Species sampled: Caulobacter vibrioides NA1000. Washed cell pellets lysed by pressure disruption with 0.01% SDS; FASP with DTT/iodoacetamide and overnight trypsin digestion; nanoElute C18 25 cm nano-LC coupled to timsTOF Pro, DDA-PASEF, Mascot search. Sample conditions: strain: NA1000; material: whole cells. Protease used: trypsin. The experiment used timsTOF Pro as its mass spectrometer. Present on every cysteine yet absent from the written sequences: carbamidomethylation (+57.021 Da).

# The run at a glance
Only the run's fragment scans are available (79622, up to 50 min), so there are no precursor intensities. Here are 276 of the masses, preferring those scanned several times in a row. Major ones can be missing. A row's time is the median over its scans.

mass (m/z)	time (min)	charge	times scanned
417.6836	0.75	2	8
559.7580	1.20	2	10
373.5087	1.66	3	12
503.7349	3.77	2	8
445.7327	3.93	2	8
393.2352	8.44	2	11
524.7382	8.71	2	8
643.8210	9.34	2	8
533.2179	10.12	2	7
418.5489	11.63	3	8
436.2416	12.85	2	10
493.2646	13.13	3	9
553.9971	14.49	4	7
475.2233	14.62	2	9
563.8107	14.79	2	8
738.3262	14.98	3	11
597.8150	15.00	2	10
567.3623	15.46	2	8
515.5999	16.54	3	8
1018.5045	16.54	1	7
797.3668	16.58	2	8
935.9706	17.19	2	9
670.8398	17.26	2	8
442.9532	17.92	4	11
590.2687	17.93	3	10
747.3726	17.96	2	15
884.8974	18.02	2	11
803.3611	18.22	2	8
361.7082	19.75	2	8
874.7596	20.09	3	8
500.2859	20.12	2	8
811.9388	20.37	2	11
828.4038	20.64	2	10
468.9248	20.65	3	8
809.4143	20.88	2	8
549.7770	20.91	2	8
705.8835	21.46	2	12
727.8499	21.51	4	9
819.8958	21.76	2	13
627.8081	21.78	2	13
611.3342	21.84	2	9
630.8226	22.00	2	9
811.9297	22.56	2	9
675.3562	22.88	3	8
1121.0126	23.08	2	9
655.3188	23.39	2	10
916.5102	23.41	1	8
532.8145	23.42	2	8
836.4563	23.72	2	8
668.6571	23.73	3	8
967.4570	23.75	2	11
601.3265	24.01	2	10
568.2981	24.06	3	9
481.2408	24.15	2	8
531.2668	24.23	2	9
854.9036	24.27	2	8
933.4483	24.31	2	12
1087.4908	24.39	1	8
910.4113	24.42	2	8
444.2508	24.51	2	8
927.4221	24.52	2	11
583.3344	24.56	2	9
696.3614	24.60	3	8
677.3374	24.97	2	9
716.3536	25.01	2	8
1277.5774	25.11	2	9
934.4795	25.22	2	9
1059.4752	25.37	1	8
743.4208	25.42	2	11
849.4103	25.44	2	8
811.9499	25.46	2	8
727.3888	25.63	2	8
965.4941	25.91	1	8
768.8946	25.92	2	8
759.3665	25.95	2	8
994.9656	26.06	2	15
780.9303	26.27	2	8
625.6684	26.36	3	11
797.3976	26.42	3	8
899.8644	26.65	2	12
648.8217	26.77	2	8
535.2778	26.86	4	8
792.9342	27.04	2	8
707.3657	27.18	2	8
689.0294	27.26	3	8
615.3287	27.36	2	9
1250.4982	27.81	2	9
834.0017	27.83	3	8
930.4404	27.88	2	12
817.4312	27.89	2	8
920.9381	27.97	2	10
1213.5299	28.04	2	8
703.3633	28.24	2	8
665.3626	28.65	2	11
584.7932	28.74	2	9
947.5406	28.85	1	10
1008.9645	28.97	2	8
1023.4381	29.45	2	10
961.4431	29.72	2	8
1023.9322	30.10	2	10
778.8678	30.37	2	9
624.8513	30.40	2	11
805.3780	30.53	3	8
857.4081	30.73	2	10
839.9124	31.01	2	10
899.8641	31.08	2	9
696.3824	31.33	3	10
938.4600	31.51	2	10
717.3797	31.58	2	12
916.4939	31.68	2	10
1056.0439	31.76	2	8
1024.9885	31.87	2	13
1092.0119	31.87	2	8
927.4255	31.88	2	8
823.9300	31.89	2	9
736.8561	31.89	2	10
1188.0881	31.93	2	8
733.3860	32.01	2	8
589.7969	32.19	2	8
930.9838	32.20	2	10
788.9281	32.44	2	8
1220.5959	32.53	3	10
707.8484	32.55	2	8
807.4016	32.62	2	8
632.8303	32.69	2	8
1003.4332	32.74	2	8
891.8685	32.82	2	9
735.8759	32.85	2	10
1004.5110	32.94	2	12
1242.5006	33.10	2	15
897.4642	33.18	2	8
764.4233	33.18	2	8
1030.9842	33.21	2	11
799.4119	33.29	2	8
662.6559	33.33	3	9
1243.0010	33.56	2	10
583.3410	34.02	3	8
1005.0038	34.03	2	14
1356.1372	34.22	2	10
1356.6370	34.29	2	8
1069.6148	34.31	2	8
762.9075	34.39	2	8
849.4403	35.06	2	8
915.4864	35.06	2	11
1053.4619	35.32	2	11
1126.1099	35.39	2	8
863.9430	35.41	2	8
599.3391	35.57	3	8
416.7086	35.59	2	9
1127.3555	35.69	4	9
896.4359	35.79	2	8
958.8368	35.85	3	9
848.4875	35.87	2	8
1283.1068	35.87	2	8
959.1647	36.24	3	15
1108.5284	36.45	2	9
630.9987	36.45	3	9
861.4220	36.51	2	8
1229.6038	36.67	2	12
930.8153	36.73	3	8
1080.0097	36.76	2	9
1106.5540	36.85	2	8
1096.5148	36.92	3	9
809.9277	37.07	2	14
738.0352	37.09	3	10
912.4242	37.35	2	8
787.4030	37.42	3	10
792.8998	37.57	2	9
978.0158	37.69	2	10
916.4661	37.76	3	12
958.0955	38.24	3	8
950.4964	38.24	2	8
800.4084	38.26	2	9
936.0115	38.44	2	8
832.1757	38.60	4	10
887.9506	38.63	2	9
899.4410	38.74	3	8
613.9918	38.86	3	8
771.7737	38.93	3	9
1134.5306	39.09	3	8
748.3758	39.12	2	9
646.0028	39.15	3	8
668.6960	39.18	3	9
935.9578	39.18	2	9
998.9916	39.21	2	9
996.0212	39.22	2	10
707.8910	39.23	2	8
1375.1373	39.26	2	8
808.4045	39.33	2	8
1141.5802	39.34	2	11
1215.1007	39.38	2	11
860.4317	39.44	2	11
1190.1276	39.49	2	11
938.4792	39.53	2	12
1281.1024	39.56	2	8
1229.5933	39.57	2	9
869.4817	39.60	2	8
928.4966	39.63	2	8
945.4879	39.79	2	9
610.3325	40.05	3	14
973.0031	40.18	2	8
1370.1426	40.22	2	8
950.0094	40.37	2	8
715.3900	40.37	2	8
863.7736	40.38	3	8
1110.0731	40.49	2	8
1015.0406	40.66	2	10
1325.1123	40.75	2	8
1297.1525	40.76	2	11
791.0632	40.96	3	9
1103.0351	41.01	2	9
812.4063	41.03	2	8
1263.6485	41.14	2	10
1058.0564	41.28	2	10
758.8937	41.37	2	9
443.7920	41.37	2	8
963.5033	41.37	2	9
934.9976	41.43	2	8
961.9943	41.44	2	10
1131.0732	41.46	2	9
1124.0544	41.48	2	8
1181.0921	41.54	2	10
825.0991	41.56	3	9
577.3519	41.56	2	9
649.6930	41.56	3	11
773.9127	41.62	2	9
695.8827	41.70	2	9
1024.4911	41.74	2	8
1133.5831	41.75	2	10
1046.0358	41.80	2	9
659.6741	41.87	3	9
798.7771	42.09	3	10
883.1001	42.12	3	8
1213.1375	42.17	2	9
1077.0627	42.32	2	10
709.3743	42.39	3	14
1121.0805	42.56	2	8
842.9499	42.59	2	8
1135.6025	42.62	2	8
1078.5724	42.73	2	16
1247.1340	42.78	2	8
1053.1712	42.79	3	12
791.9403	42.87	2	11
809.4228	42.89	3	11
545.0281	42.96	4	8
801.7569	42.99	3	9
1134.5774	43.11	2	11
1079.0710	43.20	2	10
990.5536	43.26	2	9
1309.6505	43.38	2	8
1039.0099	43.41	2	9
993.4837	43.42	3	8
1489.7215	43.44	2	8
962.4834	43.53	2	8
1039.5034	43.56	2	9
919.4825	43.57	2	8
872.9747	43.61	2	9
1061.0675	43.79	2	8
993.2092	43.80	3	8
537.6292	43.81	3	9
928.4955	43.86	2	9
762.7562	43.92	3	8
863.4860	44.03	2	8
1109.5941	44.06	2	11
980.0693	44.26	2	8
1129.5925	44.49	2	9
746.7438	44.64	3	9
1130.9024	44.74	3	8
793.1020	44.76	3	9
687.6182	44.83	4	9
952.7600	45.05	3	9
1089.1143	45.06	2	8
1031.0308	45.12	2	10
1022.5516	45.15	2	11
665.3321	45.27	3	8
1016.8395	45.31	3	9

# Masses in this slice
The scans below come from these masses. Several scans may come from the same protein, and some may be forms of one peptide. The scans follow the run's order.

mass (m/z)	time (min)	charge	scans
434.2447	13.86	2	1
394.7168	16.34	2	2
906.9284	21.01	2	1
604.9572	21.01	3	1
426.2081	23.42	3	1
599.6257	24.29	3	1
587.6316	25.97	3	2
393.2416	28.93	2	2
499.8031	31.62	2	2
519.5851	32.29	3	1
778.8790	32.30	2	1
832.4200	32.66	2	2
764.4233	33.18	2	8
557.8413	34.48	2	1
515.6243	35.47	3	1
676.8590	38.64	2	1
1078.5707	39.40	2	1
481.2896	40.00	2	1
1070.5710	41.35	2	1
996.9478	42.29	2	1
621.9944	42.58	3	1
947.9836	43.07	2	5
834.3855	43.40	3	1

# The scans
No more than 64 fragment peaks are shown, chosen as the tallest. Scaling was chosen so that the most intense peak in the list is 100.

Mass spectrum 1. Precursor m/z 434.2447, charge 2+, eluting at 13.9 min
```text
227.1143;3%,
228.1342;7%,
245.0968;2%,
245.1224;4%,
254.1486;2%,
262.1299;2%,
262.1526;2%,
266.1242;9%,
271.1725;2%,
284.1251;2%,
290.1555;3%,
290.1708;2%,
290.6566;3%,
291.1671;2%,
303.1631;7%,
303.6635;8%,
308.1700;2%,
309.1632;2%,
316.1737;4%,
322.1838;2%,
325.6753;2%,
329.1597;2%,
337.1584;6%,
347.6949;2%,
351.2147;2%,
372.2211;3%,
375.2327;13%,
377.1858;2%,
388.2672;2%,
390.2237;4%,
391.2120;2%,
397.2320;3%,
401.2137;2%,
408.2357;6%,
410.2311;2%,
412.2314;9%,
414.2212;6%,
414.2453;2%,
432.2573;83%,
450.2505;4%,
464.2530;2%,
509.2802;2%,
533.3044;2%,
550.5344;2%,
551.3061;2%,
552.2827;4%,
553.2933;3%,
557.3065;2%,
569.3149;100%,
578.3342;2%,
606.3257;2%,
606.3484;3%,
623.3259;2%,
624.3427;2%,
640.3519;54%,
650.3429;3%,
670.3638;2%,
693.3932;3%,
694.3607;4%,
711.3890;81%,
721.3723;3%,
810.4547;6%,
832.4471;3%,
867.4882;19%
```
Fragment ions: 262.1526 (y2 +SR), 375.2327 (y3 +L), 432.2573 (y4 +G), 569.3149 (y5 +H), 640.3519 (y6 +A), 711.3890 (y7 +A), 810.4547 (y8 +V), 228.1342 (b3 +GVA), 606.3257 (b7), 245.1224 (y2-17), 414.2453 (y4-18), 551.3061 (y5-18), 552.2827 (y5-17), 623.3259 (y6-17), 694.3607 (y7-17), 266.1242 (AHG internal), 308.1700 (HGL internal)
Likeliest peptide: GVAAHGLSR (prob. 0.99)
From: Tetraacyldisaccharide 4'-kinase (lpxK, B8GYH3)

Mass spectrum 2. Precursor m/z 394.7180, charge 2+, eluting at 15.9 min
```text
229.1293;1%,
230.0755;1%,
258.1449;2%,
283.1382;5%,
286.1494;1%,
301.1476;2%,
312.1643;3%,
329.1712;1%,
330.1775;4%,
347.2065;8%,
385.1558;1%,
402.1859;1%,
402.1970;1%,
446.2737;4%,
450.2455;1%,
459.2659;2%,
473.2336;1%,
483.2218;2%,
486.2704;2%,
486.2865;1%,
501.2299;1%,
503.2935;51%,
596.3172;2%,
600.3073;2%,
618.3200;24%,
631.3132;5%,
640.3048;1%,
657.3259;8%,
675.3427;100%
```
Fragment ions: 347.2065 (y3 +TAR), 446.2737 (y4 +V), 503.2935 (y5 +G), 618.3200 (y6 +D), 675.3427 (y7 +G), 229.1293 (y2-17), 330.1775 (y3-17), 486.2704 (y5-17), 600.3073 (y6-18), 301.1476 (y6-17^2), 657.3259 (y7-18), 329.1712 (y7-18^2), 258.1449 (a3), 230.0755 (GDG internal)
Likeliest peptide: IGDGVTAR (prob. 0.99)
From: 3-hydroxybutyryl-CoA dehydratase (CCNA_00741, A0A0H3C6G7)

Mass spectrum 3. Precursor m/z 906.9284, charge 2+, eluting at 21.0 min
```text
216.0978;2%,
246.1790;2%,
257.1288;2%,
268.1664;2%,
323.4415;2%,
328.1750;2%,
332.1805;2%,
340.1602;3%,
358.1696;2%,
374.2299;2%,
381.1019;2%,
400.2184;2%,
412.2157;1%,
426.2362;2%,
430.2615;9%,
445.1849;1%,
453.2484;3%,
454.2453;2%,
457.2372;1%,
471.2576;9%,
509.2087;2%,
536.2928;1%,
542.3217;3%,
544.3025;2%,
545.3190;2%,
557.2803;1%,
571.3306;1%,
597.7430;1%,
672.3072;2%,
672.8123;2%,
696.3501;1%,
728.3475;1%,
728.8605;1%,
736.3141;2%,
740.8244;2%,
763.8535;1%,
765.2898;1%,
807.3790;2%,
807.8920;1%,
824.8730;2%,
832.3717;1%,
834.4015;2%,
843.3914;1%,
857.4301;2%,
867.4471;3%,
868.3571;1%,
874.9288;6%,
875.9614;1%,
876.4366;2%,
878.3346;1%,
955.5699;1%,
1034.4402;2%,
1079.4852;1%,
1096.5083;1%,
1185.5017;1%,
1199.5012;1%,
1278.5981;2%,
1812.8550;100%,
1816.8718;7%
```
Fragment ions: 246.1790 (y2 +VK), 430.2615 (y4 +PS), 544.3025 (y5 +N), 1096.5083 (y10), 728.3475 (y13^2 +IVM(+15.99)), 763.8535 (y14^2 +A), 807.3790 (y15^2 +S), 358.1696 (b5), 471.2576 (b6 +I), 832.3717 (b9 +VM(+15.99)D), 740.8244 (b15^2), 1079.4852 (y10-17), 1278.5981 (y12-64), 834.4015 (y16-17^2), 340.1602 (b5-18), 453.2484 (b6-18), 824.8730 (b17-18^2), 874.9288 (precursor-64^2)
Likeliest peptide: AGASAIVM(+15.99)DDGHQNPSVK (prob. 0.99)
From: Tetraacyldisaccharide 4'-kinase (lpxK, B8GYH3)

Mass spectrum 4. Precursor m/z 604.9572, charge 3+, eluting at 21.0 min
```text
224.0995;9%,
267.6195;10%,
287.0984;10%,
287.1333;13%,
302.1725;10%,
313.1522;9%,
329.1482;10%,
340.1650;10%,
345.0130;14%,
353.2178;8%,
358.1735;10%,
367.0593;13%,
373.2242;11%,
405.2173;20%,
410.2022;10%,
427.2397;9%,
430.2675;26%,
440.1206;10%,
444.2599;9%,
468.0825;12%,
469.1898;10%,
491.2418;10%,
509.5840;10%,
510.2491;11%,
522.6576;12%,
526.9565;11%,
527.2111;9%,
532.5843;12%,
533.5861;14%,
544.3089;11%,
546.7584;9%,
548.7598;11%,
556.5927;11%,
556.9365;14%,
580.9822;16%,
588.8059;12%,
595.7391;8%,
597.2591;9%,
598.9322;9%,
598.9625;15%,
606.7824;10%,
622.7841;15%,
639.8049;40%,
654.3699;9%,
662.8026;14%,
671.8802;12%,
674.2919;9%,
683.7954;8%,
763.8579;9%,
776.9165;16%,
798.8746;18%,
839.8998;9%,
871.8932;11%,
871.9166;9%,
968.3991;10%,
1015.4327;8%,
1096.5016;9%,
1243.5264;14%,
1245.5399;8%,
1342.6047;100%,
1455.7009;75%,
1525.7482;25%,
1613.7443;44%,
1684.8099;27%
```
The same neutral mass as scan 3, at another charge and at about the same time. Recurring here: scan 3's b5, y4, y5, y10 and y14^2.
Fragment ions: 430.2675 (y4), 544.3089 (y5 +N), 405.2173 (y7^2 +HQ), 491.2418 (y9^2 +DG), 1096.5016 (y10 +D), 548.7598 (y10^2), 1243.5264 (y11 +M(+15.99)), 1342.6047 (y12 +V), 1455.7009 (y13 +I), 763.8579 (y14^2 +A), 1613.7443 (y15 +S), 1684.8099 (y16 +A), 287.1333 (b4), 358.1735 (b5 +A), 654.3699 (y6-18), 662.8026 (y12-18^2), 798.8746 (y15-17^2), 340.1650 (b5-18), 683.7954 (b14-17^2), 598.9625 (precursor-18^3)
Likeliest peptide: AGASAIVM(+15.99)DDGHQNPSVK (prob. 0.99)
From: Tetraacyldisaccharide 4'-kinase (lpxK, B8GYH3)

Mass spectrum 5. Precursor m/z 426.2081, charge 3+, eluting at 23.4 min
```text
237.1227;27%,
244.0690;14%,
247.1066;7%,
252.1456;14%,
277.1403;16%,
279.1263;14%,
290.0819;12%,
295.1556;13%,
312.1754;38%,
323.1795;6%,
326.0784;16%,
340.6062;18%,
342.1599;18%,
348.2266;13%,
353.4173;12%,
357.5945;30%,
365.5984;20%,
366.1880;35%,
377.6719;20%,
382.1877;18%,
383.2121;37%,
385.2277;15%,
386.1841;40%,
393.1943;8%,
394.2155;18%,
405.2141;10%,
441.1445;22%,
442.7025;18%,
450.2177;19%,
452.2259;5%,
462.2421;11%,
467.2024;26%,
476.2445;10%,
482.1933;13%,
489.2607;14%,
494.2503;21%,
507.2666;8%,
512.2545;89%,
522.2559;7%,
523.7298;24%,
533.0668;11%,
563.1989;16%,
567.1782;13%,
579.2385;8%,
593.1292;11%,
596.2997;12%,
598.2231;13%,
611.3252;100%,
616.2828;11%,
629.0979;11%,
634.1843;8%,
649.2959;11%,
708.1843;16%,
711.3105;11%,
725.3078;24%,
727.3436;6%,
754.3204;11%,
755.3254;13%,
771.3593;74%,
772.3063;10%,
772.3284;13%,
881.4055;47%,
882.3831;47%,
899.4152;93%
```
Fragment ions: 312.1754 (y2 +HR), 383.2121 (y3 +A), 512.2545 (y4 +E), 611.3252 (y5 +V), 771.3593 (y6 +C), 386.1841 (y6^2), 899.4152 (y7 +Q), 450.2177 (y7^2), 295.1556 (y2-17), 366.1880 (y3-17), 494.2503 (y4-18), 754.3204 (y6-17), 377.6719 (y6-17^2), 881.4055 (y7-18), 882.3831 (y7-17), 247.1066 (b2-18), 237.1227 (a2), 405.2141 (YLQ internal)
Likeliest peptide: TYLQCVEAHR (prob. 0.99)
From: MCP-signal associated domain protein (CCNA_00888, A0A0H3C4V2)

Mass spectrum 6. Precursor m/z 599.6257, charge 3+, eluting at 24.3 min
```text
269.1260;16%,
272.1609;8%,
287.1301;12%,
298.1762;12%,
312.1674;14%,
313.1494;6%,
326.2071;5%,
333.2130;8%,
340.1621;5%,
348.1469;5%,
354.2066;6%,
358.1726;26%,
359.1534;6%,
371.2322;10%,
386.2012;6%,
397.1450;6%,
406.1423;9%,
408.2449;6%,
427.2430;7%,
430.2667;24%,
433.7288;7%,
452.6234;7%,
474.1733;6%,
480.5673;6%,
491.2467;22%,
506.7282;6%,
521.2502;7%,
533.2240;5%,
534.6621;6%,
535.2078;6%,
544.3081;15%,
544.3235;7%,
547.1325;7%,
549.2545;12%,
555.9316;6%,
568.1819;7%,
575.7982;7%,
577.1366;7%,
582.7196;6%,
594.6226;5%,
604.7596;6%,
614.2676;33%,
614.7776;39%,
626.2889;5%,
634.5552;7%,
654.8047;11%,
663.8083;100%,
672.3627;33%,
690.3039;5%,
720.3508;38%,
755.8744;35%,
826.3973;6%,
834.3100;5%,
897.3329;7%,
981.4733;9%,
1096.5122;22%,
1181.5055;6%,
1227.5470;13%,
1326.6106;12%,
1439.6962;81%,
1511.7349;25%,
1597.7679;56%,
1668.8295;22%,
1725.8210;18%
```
Against scan 3, the neutral mass is about 15.99 Da lighter. Shared peaks include that scan's b5, y4, y5 and y10. Shifted by that mass, divided by the ion's charge: that scan's y13^2 to 720.3508, y14^2 to 755.8744.
Fragment ions: 333.2130 (y3 +SVK), 430.2667 (y4 +P), 544.3081 (y5 +N), 672.3627 (y6 +Q), 433.7288 (y8^2 +GH), 981.4733 (y9 +D), 491.2467 (y9^2), 1096.5122 (y10 +D), 1227.5470 (y11 +M), 614.2676 (y11^2), 1326.6106 (y12 +V), 663.8083 (y12^2), 1439.6962 (y13 +I), 720.3508 (y13^2), 755.8744 (y14^2 +A), 1597.7679 (y15 +S), 1725.8210 (y17 +GA), 358.1726 (b5), 654.8047 (y12-18^2), 826.3973 (y16-17^2), 269.1260 (b4-18), 340.1621 (b5-18), 272.1609 (SAI internal), 371.2322 (SAIV internal)
Likeliest peptide: AGASAIVMDDGHQNPSVK (prob. 0.99)
From: Tetraacyldisaccharide 4'-kinase (lpxK, B8GYH3)

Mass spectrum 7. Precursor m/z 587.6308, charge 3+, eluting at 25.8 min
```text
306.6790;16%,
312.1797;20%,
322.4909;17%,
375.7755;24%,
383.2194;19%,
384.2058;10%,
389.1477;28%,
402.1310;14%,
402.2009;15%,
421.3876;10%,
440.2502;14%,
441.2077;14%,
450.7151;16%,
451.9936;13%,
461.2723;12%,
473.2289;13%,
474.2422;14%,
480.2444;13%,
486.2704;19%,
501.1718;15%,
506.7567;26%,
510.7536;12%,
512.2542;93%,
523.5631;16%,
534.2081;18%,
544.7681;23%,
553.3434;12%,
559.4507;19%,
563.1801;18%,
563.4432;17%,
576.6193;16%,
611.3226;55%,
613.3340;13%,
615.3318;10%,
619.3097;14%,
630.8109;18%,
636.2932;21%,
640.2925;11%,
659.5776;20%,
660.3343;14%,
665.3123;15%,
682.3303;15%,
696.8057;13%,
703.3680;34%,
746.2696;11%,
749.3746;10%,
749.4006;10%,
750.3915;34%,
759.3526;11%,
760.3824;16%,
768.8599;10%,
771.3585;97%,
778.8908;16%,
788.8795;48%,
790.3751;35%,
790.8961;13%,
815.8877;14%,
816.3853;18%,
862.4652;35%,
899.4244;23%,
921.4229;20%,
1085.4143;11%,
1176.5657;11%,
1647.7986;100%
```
Compared with scan 5, this peptide measures about 484.27 Da heavier. Recurring here: scan 5's y2, y3, y4, y5, y6 and y7.
Fragment ions: 312.1797 (y2 +HR), 383.2194 (y3 +A), 512.2542 (y4 +E), 611.3226 (y5 +V), 771.3585 (y6 +C), 899.4244 (y7 +Q), 506.7567 (y8^2 +L), 760.3824 (y12^2), 788.8795 (y13^2 +G), 1647.7986 (y14 +A), 749.3746 (b7), 862.4652 (b8 +L), 441.2077 (y7-18^2), 815.8877 (y14-17^2), 389.1477 (CVE internal), 402.2009 (GDKT internal), 816.3853 (y14-17^2 13C)
Likeliest peptide: LAGDKTYLQCVEAHR (prob. 0.99)
From: MCP-signal associated domain protein (CCNA_00888, A0A0H3C4V2)

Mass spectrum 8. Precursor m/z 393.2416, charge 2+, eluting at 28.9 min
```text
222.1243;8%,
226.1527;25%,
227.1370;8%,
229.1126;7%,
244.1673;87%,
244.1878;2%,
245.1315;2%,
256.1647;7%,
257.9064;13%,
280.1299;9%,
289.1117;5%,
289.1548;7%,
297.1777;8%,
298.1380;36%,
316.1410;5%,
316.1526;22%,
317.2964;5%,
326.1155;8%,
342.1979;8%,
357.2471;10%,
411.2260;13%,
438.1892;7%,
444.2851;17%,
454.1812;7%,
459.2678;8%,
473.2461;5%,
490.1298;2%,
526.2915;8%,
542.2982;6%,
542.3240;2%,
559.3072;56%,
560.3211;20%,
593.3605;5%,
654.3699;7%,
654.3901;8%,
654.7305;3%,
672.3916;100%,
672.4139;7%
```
Fragment ions: 244.1673 (y2 +PK), 357.2471 (y3 +L), 444.2851 (y4 +S), 559.3072 (y5 +D), 672.3916 (y6 +L), 342.1979 (b3 +ILD), 542.3240 (b5 +SL), 226.1527 (y2-18), 227.1370 (y2-17), 654.3901 (y6-18), 411.2260 (b4-18), 298.1380 (LDS-18 internal), 316.1526 (LDS internal)
Likeliest peptide: ILDSLPK (prob. 0.99)
From: C4-dicarboxylate transport protein (CCNA_00264, A0A0H3C369)

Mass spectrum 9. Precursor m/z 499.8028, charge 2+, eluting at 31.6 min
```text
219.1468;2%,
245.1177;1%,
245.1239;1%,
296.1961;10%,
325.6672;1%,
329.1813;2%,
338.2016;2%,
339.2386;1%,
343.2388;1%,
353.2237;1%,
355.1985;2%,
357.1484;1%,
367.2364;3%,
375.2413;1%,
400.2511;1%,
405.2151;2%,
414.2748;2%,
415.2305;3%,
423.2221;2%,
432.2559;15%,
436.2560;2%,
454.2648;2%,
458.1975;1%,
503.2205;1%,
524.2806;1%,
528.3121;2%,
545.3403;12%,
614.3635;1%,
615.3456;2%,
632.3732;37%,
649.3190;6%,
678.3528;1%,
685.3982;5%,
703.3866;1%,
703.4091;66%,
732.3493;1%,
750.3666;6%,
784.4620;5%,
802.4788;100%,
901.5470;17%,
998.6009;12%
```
Fragment ions: 375.2413 (y3 +LSR), 432.2559 (y4 +G), 245.1239 (y2-17), 415.2305 (y4-17), 998.6009 (precursor)
Likeliest peptide: EPLKVGLSR (prob. 0.45); or something unlisted (prob. 0.55)
From: Tetraacyldisaccharide 4'-kinase (lpxK, B8GYH3), if the peptide is right

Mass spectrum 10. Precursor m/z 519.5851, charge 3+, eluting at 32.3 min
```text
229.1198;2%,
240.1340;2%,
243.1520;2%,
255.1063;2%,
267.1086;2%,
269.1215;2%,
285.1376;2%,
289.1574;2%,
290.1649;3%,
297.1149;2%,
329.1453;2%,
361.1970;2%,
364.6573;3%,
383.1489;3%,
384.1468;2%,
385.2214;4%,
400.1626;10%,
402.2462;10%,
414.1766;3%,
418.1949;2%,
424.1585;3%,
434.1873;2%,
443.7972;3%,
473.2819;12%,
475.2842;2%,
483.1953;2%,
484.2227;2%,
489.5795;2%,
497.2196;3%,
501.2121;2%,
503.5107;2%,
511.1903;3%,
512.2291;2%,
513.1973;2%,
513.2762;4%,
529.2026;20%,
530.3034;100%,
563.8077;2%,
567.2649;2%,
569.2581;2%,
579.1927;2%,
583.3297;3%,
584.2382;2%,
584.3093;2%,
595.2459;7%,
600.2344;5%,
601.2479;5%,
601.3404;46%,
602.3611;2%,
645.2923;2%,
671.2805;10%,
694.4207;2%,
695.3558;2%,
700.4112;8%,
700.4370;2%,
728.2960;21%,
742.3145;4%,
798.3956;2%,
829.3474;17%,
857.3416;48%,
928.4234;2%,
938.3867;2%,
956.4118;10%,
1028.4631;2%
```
Fragment ions: 289.1574 (y2 +NR), 402.2462 (y3 +I), 473.2819 (y4 +A), 530.3034 (y5 +G), 601.3404 (y6 +A), 700.4112 (y7 +V), 400.1626 (b3 +DFH), 529.2026 (b4 +E), 600.2344 (b5 +A), 671.2805 (b6 +A), 728.2960 (b7 +G), 364.6573 (b7^2), 857.3416 (b8 +E), 956.4118 (b9 +V), 385.2214 (y3-17), 513.2762 (y5-17), 584.3093 (y6-17), 511.1903 (b4-18), 938.3867 (b9-18), 569.2581 (b12-18^2), 501.2121 (a4), 829.3474 (a8), 229.1198 (EV internal), 267.1086 (HE internal), 329.1453 (EAAG internal), 414.1766 (FHE internal)
Likeliest peptide: DFHEAAGEVAGAINR (prob. 0.99)
From: MCP-signal associated domain protein (CCNA_00888, A0A0H3C4V2)

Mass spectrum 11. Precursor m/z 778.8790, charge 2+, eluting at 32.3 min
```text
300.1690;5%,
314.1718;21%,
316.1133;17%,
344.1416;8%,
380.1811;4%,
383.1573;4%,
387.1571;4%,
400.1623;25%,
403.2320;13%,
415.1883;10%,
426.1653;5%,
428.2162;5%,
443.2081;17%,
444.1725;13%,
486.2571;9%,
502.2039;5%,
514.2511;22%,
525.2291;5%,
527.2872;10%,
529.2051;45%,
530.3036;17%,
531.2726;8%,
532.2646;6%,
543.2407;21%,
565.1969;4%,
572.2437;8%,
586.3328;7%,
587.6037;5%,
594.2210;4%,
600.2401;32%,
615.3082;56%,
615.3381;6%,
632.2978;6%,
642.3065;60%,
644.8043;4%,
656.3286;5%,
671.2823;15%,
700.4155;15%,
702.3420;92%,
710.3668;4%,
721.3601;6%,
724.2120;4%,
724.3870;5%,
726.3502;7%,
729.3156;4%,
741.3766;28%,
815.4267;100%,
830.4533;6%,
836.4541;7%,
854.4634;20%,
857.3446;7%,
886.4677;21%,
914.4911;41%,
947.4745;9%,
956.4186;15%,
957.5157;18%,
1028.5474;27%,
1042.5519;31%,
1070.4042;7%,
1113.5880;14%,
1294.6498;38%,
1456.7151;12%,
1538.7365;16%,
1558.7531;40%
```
Same neutral mass as scan 10, in a different charge state and at about the same time. Recurring here: that scan's b3, b4, b5, b6, b8, b9, y5 and y7.
Fragment ions: 530.3036 (y5), 700.4155 (y7 +VA), 886.4677 (y9 +GE), 957.5157 (y10 +A), 1028.5474 (y11 +A), 1294.6498 (y13 +HE), 721.3601 (y14^2 +F), 400.1623 (b3 +DFH), 529.2051 (b4 +E), 600.2401 (b5 +A), 671.2823 (b6 +A), 857.3446 (b8 +GE), 956.4186 (b9 +V), 572.2437 (a5)
Likeliest peptide: DFHEAAGEVAGAINR (prob. 0.99)
From: MCP-signal associated domain protein (CCNA_00888, A0A0H3C4V2)
Likely also present: VVDEAQVLSPDVER (2+), giving 314.1718 (b3), 403.2320 (y3), 514.2511 (b5), 615.3082 (y5), 642.3065 (b6), 702.3420 (y6), 741.3766 (b7), 815.4267 (y7), 854.4634 (b8), 914.4911 (y8), 1042.5519 (y9), 1113.5880 (y10)

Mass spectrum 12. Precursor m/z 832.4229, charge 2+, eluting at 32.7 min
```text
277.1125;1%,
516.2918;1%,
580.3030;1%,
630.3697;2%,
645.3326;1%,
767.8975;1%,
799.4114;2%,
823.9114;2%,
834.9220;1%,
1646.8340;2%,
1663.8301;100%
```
Fragment ions: 630.3697 (y5), 580.3030 (y10^2), 767.8975 (y13^2 +FVE), 799.4114 (y7-17), 823.9114 (precursor-17^2), 1663.8301 (precursor)
Likeliest peptide: EFVEETLGEEGLRR (prob. 0.60); or something unlisted (prob. 0.40)
From: Flagellum-specific ATP synthase (fliI, B8H363), if the peptide is right

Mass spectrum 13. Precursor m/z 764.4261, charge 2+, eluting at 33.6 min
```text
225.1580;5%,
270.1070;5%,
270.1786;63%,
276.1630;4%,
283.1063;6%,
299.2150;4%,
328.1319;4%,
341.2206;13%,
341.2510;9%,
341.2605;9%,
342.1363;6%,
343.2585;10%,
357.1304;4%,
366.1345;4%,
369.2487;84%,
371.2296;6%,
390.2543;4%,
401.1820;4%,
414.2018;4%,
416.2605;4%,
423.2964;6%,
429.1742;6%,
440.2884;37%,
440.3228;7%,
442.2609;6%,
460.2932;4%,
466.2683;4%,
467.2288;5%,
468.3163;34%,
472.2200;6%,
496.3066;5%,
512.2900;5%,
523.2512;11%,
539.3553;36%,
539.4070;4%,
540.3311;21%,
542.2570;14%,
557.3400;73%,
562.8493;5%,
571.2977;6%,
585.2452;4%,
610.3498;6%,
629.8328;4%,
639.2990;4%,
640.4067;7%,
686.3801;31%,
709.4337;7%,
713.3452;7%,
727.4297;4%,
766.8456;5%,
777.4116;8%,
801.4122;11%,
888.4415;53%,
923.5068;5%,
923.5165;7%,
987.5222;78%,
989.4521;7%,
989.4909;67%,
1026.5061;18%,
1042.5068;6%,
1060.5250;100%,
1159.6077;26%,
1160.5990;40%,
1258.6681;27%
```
Fragment ions: 276.1630 (y2 +TR), 460.2932 (y4 +AL), 557.3400 (y5 +P), 686.3801 (y6 +E), 801.4122 (y7 +D), 888.4415 (y8 +S), 989.4909 (y9 +T), 1060.5250 (y10 +A), 1159.6077 (y11 +V), 1258.6681 (y12 +V), 629.8328 (y12^2), 270.1786 (b3 +AVV), 369.2487 (b4 +V), 468.3163 (b5 +V), 539.3553 (b6 +A), 640.4067 (b7 +T), 727.4297 (b8 +S), 1042.5068 (y10-18), 571.2977 (y11-18^2), 709.4337 (b8-18), 440.3228 (a5), 371.2296 (VVAT internal)
Likeliest peptide: AVVVVATSDEPALTR (prob. 0.99)
From: Flagellum-specific ATP synthase (fliI, B8H363)

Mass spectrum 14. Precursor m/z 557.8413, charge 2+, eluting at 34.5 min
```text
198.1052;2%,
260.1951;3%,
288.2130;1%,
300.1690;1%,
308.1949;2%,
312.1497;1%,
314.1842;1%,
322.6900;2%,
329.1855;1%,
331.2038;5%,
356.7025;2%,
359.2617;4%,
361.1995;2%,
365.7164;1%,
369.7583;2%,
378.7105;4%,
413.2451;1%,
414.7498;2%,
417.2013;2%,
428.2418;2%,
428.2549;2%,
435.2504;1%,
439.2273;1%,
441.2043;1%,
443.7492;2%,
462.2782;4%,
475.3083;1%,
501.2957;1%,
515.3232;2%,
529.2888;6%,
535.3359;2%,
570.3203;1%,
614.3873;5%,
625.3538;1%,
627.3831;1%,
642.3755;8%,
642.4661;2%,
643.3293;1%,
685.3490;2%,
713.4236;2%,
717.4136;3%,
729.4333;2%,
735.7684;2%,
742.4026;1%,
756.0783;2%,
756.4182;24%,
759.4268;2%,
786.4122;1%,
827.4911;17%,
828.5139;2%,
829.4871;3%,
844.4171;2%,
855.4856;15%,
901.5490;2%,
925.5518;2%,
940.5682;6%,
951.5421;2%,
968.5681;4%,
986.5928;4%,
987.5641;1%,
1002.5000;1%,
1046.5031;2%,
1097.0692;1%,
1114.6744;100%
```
Fragment ions: 260.1951 (y2 +LK), 359.2617 (y3 +V), 901.5490 (y8), 361.1995 (b3 +GRF), 529.2888 (b5 +PA), 642.3755 (b6 +I), 756.4182 (b7 +N), 378.7105 (b7^2), 855.4856 (b8 +V), 428.2418 (b8^2), 968.5681 (b9 +L), 625.3538 (b6-17), 951.5421 (b9-17), 501.2957 (a5), 827.4911 (a8), 940.5682 (a9), 1114.6744 (precursor)
Likeliest peptide: GRFPAINVLK (prob. 0.99)
From: Flagellum-specific ATP synthase (fliI, B8H363)

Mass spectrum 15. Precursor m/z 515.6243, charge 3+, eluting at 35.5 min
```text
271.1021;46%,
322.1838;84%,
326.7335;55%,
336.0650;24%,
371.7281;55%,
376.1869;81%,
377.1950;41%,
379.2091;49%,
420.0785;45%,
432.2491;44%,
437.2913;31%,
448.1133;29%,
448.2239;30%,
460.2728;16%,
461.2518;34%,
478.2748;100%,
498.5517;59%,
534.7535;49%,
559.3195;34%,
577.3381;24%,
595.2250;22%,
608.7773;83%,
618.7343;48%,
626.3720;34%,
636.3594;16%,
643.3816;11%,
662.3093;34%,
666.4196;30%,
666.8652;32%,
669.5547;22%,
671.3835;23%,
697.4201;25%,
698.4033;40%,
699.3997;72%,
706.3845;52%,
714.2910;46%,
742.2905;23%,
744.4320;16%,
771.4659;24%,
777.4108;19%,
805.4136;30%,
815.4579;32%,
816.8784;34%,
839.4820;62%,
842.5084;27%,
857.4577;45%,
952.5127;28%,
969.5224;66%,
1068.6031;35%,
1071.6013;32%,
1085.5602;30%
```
Fragment ions: 322.1838 (y2 +FR), 379.2091 (y3 +G), 478.2748 (y4 +V), 577.3381 (y5 +V), 706.3845 (y6 +E), 777.4108 (y7 +A), 699.3997 (y13^2), 461.2518 (b4), 671.3835 (b6 +PL), 839.4820 (b8 +PA), 857.4577 (y8-17)
Likeliest peptide: FGQKPLPAEVVGFR (prob. 0.99)
From: Flagellum-specific ATP synthase (fliI, B8H363)

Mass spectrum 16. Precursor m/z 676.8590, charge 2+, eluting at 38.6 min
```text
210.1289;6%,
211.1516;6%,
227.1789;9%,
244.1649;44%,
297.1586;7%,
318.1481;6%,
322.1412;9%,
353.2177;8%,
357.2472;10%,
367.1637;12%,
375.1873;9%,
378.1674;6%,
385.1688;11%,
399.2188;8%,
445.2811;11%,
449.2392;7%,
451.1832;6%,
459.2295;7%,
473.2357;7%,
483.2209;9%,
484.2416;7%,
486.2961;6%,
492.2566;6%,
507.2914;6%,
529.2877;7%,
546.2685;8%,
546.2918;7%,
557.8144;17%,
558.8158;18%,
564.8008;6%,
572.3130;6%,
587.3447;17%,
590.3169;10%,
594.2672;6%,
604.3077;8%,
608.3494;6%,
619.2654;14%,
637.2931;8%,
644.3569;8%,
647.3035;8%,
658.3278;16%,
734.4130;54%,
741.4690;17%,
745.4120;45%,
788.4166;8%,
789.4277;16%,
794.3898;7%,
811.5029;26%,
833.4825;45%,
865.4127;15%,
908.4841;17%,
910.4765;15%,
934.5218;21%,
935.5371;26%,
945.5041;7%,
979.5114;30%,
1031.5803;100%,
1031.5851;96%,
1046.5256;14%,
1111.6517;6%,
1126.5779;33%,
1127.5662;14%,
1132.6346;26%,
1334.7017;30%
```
Fragment ions: 244.1649 (y2 +PK), 357.2472 (y3 +L), 486.2961 (y4 +E), 587.3447 (y5 +T), 734.4130 (y6 +F), 833.4825 (y7 +V), 934.5218 (y8 +T), 1031.5803 (y9 +P), 1132.6346 (y10 +T), 322.1412 (b3 +GYT), 507.2914 (y9-18^2), 557.8144 (y10-18^2), 378.1674 (FTE internal), 449.2392 (TVFT internal), 546.2918 (PTVFT internal)
Likeliest peptide: GYTPTVFTELPK (prob. 0.99)
From: Flagellum-specific ATP synthase (fliI, B8H363)
Likely also present: LLFAYTEATVPK (2+), giving 227.1789 (b2), 445.2811 (b4), 608.3494 (b5), 745.4120 (y7), 979.5114 (y9), 1126.5779 (y10)

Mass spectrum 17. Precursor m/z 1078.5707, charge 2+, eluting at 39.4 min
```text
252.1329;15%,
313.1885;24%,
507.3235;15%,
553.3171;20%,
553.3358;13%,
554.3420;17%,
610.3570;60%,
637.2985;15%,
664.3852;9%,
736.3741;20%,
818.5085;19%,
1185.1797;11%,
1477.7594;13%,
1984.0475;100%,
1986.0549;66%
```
Fragment ions: 637.2985 (y7), 736.3741 (y8 +V), 1984.0475 (y21), 553.3358 (b6), 610.3570 (b7 +G), 252.1329 (b3-18)
Likeliest peptide: ATPAIVGAPVICVGNVTM(+15.99)GGAGK (prob. 0.60); or something unlisted (prob. 0.40)
From: Tetraacyldisaccharide 4'-kinase (lpxK, B8GYH3), if the peptide is right

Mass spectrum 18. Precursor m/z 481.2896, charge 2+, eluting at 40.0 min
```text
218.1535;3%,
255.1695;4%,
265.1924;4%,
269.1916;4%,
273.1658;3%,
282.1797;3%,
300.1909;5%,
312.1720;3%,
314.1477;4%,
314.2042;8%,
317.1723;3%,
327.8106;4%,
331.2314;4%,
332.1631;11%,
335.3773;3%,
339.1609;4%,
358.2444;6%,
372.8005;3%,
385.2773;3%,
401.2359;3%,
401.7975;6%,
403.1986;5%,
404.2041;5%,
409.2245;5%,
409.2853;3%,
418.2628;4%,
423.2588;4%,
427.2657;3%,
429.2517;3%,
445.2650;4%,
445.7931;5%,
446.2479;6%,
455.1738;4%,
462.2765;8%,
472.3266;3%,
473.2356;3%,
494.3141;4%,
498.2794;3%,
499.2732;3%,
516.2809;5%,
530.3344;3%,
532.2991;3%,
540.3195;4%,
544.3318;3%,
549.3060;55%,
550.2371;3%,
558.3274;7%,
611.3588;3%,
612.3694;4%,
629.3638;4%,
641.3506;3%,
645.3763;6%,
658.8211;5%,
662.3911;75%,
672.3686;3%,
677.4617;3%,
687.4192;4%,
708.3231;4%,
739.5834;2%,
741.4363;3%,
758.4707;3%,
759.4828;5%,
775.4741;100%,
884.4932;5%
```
Fragment ions: 218.1535 (y2 +AK), 331.2314 (y3 +L), 462.2765 (y4 +M), 549.3060 (y5 +S), 662.3911 (y6 +L), 775.4741 (y7 +L), 300.1909 (b3 +SVL), 314.2042 (y3-17), 282.1797 (b3-18), 332.1631 (LSM internal), 403.1986 (SMLA internal)
Likeliest peptide: SVLLSMLAK (prob. 0.99)
From: Flagellum-specific ATP synthase (fliI, B8H363)

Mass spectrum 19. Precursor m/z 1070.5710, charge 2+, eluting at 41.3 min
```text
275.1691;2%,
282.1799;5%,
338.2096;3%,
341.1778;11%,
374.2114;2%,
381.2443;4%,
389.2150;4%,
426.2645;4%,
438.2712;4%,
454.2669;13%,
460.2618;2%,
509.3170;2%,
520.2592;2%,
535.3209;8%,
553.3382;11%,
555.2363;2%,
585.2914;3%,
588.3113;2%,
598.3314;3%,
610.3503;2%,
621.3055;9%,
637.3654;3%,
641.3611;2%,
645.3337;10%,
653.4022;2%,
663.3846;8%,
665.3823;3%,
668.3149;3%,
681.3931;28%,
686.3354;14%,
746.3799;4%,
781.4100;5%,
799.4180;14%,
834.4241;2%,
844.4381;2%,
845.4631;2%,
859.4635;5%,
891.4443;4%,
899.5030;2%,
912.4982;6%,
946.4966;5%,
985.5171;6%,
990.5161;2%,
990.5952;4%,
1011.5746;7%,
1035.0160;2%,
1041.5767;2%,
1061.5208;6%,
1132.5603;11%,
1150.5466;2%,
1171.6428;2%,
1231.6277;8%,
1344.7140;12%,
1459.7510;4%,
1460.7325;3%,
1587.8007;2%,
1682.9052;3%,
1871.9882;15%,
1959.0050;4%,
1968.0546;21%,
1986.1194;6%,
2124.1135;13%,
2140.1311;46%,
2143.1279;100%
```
Fragment ions: 275.1691 (y3 +AGK), 389.2150 (y5 +GG), 520.2592 (y6 +M), 621.3055 (y7 +T), 834.4241 (y9 +NV), 891.4443 (y10 +G), 990.5161 (y11 +V), 1150.5466 (y12 +C), 1459.7510 (y15 +PVI), 1587.8007 (y17 +GA), 1968.0546 (y21), 341.1778 (b4), 454.2669 (b5 +I), 553.3382 (b6 +V), 610.3503 (b7 +G), 681.3931 (b8 +A), 990.5952 (b11 +PVI), 535.3209 (b6-18), 663.3846 (b8-18), 653.4022 (a8), 2140.1311 (precursor), 282.1799 (PAI internal), 438.2712 (PAIVG internal)
Likeliest peptide: ATPAIVGAPVICVGNVTMGGAGK (prob. 0.99)
From: Tetraacyldisaccharide 4'-kinase (lpxK, B8GYH3)

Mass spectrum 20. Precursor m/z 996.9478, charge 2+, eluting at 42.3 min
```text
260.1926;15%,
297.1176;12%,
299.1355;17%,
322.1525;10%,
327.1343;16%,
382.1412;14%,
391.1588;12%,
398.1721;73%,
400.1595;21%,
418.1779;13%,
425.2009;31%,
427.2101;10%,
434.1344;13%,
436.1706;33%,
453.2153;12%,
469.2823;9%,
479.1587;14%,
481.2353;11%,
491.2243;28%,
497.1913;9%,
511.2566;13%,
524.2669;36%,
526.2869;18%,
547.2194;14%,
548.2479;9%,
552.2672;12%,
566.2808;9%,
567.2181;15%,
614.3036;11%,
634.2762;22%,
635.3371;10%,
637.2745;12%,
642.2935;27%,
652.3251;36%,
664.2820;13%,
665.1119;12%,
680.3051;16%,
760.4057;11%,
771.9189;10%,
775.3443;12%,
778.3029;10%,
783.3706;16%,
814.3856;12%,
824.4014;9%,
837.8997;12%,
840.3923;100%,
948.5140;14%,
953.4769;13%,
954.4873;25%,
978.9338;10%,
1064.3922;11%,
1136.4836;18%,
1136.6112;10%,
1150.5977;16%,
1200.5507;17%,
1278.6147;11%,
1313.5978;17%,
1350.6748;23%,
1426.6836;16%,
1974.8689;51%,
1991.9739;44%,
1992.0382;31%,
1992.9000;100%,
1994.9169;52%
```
Fragment ions: 425.2009 (y3 +YDK), 524.2669 (y4 +V), 652.3251 (y5 +Q), 783.3706 (y6 +M), 840.3923 (y7 +G), 953.4769 (y8 +L), 1313.5978 (y11 +NDM), 1426.6836 (y12 +L), 567.2181 (b5), 680.3051 (b6 +L), 418.1779 (b4-18), 1136.4836 (b10-17), 382.1412 (SYM internal)
Likeliest peptide: ANSYMLNDMLGMQVYDK (prob. 0.99)
From: L-lysine 6-oxidase (CCNA_00591, A0A0H3C436)

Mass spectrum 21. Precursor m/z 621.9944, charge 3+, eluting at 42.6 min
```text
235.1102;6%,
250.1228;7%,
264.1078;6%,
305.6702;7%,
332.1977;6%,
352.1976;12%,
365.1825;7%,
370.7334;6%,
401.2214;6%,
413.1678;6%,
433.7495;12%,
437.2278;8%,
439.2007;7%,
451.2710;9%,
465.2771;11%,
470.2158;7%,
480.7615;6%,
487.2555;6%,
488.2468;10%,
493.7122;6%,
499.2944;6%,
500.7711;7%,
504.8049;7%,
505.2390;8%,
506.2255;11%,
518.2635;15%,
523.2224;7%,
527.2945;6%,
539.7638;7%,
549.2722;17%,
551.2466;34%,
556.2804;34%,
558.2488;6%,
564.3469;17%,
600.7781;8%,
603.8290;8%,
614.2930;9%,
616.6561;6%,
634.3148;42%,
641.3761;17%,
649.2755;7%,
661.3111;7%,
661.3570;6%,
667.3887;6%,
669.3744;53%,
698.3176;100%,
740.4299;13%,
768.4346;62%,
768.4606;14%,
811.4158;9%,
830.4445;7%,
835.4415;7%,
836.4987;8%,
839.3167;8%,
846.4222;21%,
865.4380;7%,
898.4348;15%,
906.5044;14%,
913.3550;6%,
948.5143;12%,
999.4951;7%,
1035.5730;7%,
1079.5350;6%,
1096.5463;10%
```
Fragment ions: 365.1825 (y3 +M(+15.99)AK), 551.2466 (y5 +DA), 698.3176 (y6 +F), 811.4158 (y7 +I), 898.4348 (y8 +S), 999.4951 (y9 +T), 1096.5463 (y10 +P), 830.4445 (y15^2), 556.2804 (b5), 669.3744 (b6 +L), 768.4346 (b7 +V), 527.2945 (b10^2 +PTS), 487.2555 (y5-64), 539.7638 (y10-18^2), 401.2214 (b4-18), 948.5143 (b9-18), 1035.5730 (b10-18), 641.3761 (a6), 352.1976 (ITH internal)
Likeliest peptide: GFITHLVPTSIFDAM(+15.99)AK (prob. 0.99)
From: C4-dicarboxylate transport protein (CCNA_00264, A0A0H3C369)

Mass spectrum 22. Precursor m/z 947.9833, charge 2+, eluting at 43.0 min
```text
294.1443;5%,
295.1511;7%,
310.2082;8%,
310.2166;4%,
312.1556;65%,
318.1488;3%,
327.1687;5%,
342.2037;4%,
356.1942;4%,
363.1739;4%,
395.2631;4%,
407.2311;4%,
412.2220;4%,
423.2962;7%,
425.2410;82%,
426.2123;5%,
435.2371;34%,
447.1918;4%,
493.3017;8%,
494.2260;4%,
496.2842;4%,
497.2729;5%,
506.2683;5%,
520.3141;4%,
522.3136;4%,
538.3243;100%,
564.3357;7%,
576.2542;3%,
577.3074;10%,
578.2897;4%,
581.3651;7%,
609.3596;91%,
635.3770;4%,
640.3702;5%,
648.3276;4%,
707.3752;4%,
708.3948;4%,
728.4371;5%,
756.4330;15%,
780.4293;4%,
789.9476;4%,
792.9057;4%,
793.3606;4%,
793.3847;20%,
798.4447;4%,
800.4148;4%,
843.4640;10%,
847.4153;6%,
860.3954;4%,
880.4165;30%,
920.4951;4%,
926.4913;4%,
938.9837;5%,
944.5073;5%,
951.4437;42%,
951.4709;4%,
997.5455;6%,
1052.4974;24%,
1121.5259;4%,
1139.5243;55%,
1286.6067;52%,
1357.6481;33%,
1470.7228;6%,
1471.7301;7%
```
Fragment ions: 435.2371 (y3 +YPR), 506.2683 (y4 +A), 577.3074 (y5 +A), 793.3847 (y7 +SE), 880.4165 (y8 +S), 951.4437 (y9 +A), 1052.4974 (y10 +T), 1139.5243 (y11 +S), 1286.6067 (y12 +F), 1357.6481 (y13 +A), 1470.7228 (y14 +L), 312.1556 (b3 +DPV), 425.2410 (b4 +L), 538.3243 (b5 +L), 609.3596 (b6 +A), 756.4330 (b7 +F), 843.4640 (b8 +S), 944.5073 (b9 +T), 1121.5259 (y11-18), 294.1443 (b3-18), 407.2311 (b4-18), 520.3141 (b5-18), 926.4913 (b9-18), 997.5455 (b10-18), 581.3651 (a6), 728.4371 (a7), 938.9837 (precursor-18^2), 423.2962 (PVLL internal), 1471.7301 (y14 13C)
Likeliest peptide: DPVLLAFSTASSEAAYPR (prob. 0.99)
From: C4-dicarboxylate transport protein (CCNA_00264, A0A0H3C369)

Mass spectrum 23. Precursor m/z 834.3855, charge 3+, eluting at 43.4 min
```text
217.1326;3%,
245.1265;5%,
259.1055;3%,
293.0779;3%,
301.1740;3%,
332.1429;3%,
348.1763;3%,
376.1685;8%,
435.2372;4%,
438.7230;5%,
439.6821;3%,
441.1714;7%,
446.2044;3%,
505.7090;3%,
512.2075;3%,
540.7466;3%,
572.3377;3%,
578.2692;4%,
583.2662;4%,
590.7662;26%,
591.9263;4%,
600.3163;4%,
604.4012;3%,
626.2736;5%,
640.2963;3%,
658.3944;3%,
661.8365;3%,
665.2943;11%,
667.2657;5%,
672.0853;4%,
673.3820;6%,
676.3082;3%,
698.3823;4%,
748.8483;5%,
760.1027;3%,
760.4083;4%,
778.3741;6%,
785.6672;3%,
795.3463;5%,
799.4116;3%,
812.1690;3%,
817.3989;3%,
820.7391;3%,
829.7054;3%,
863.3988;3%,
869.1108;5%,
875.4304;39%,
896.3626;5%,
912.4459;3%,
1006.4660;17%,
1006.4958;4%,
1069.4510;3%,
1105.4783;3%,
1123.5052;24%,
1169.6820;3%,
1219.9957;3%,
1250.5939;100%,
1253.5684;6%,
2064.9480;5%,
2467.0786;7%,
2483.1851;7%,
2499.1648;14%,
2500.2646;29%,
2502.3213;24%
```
Fragment ions: 578.2692 (y6), 665.2943 (y7 +S), 778.3741 (y8 +L), 875.4304 (y9 +P), 1006.4660 (y10 +M), 1250.5939 (y12 +PF), 441.1714 (b4), 667.2657 (b6 +PE), 896.3626 (b8 +QT), 1123.5052 (b10 +NI), 1105.4783 (b10-18), 217.1326 (PF-28 internal), 245.1265 (PF internal), 376.1685 (PFM internal)
Likeliest peptide: DPNNPEQTNIGAPFMPLSMGDAGK (prob. 0.90)
From: L-lysine 6-oxidase (CCNA_00591, A0A0H3C436)

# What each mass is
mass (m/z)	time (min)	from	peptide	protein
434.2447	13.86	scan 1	GVAAHGLSR	lpxK
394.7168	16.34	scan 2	IGDGVTAR	3-hydroxybutyryl-CoA dehydratase (A0A0H3C6G7)
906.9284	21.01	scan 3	AGASAIVM(+15.99)DDGHQNPSVK	lpxK
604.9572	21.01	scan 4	AGASAIVM(+15.99)DDGHQNPSVK	lpxK
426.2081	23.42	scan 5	TYLQCVEAHR	MCP-signal associated domain protein (A0A0H3C4V2)
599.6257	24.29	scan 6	AGASAIVMDDGHQNPSVK	lpxK
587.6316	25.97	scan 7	LAGDKTYLQCVEAHR	MCP-signal associated domain protein (A0A0H3C4V2)
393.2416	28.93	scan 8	ILDSLPK	C4-dicarboxylate transport protein (A0A0H3C369)
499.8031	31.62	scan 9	EPLKVGLSR (only a guess)	lpxK, if the peptide is right
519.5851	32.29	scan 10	DFHEAAGEVAGAINR	MCP-signal associated domain protein (A0A0H3C4V2)
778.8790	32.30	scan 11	DFHEAAGEVAGAINR	MCP-signal associated domain protein (A0A0H3C4V2)
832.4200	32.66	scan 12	EFVEETLGEEGLRR (uncertain)	fliI, if the peptide is right
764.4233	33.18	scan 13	AVVVVATSDEPALTR	fliI
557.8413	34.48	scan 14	GRFPAINVLK	fliI
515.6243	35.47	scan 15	FGQKPLPAEVVGFR	fliI
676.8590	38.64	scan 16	GYTPTVFTELPK	fliI
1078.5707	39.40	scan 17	ATPAIVGAPVICVGNVTM(+15.99)GGAGK (uncertain)	lpxK, if the peptide is right
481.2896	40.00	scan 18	SVLLSMLAK	fliI
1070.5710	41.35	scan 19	ATPAIVGAPVICVGNVTMGGAGK	lpxK
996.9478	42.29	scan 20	ANSYMLNDMLGMQVYDK	L-lysine 6-oxidase (A0A0H3C436)
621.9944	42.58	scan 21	GFITHLVPTSIFDAM(+15.99)AK	C4-dicarboxylate transport protein (A0A0H3C369)
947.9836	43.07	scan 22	DPVLLAFSTASSEAAYPR	C4-dicarboxylate transport protein (A0A0H3C369)
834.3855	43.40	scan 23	DPNNPEQTNIGAPFMPLSMGDAGK	L-lysine 6-oxidase (A0A0H3C436)

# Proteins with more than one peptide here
- Scans 1, 3, 4, 6 and 19: 3 peptides of Tetraacyldisaccharide 4'-kinase (lpxK, B8GYH3). These scans cover residues 42-64, 79-87 and 138-155 of its 335 residues. Scans 9 and 17 may belong here too.
- Scans 5, 7, 10 and 11: 3 peptides of MCP-signal associated domain protein (CCNA_00888, A0A0H3C4V2). These scans cover residues 52-81 of its 117 residues.
- Scans 8, 21 and 22: 3 peptides of C4-dicarboxylate transport protein (CCNA_00264, A0A0H3C369). These scans cover residues 132-148 and 259-283 of its 417 residues.
- Scans 13, 14, 15, 16 and 18: 5 peptides of Flagellum-specific ATP synthase (fliI, B8H363). These scans cover residues 48-61, 171-179, 214-228, 278-289 and 348-357 of its 444 residues. Scan 12 may belong here too.
- Scans 20 and 23: 2 peptides of L-lysine 6-oxidase (CCNA_00591, A0A0H3C436). These scans cover residues 128-144 and 412-435 of its 687 residues.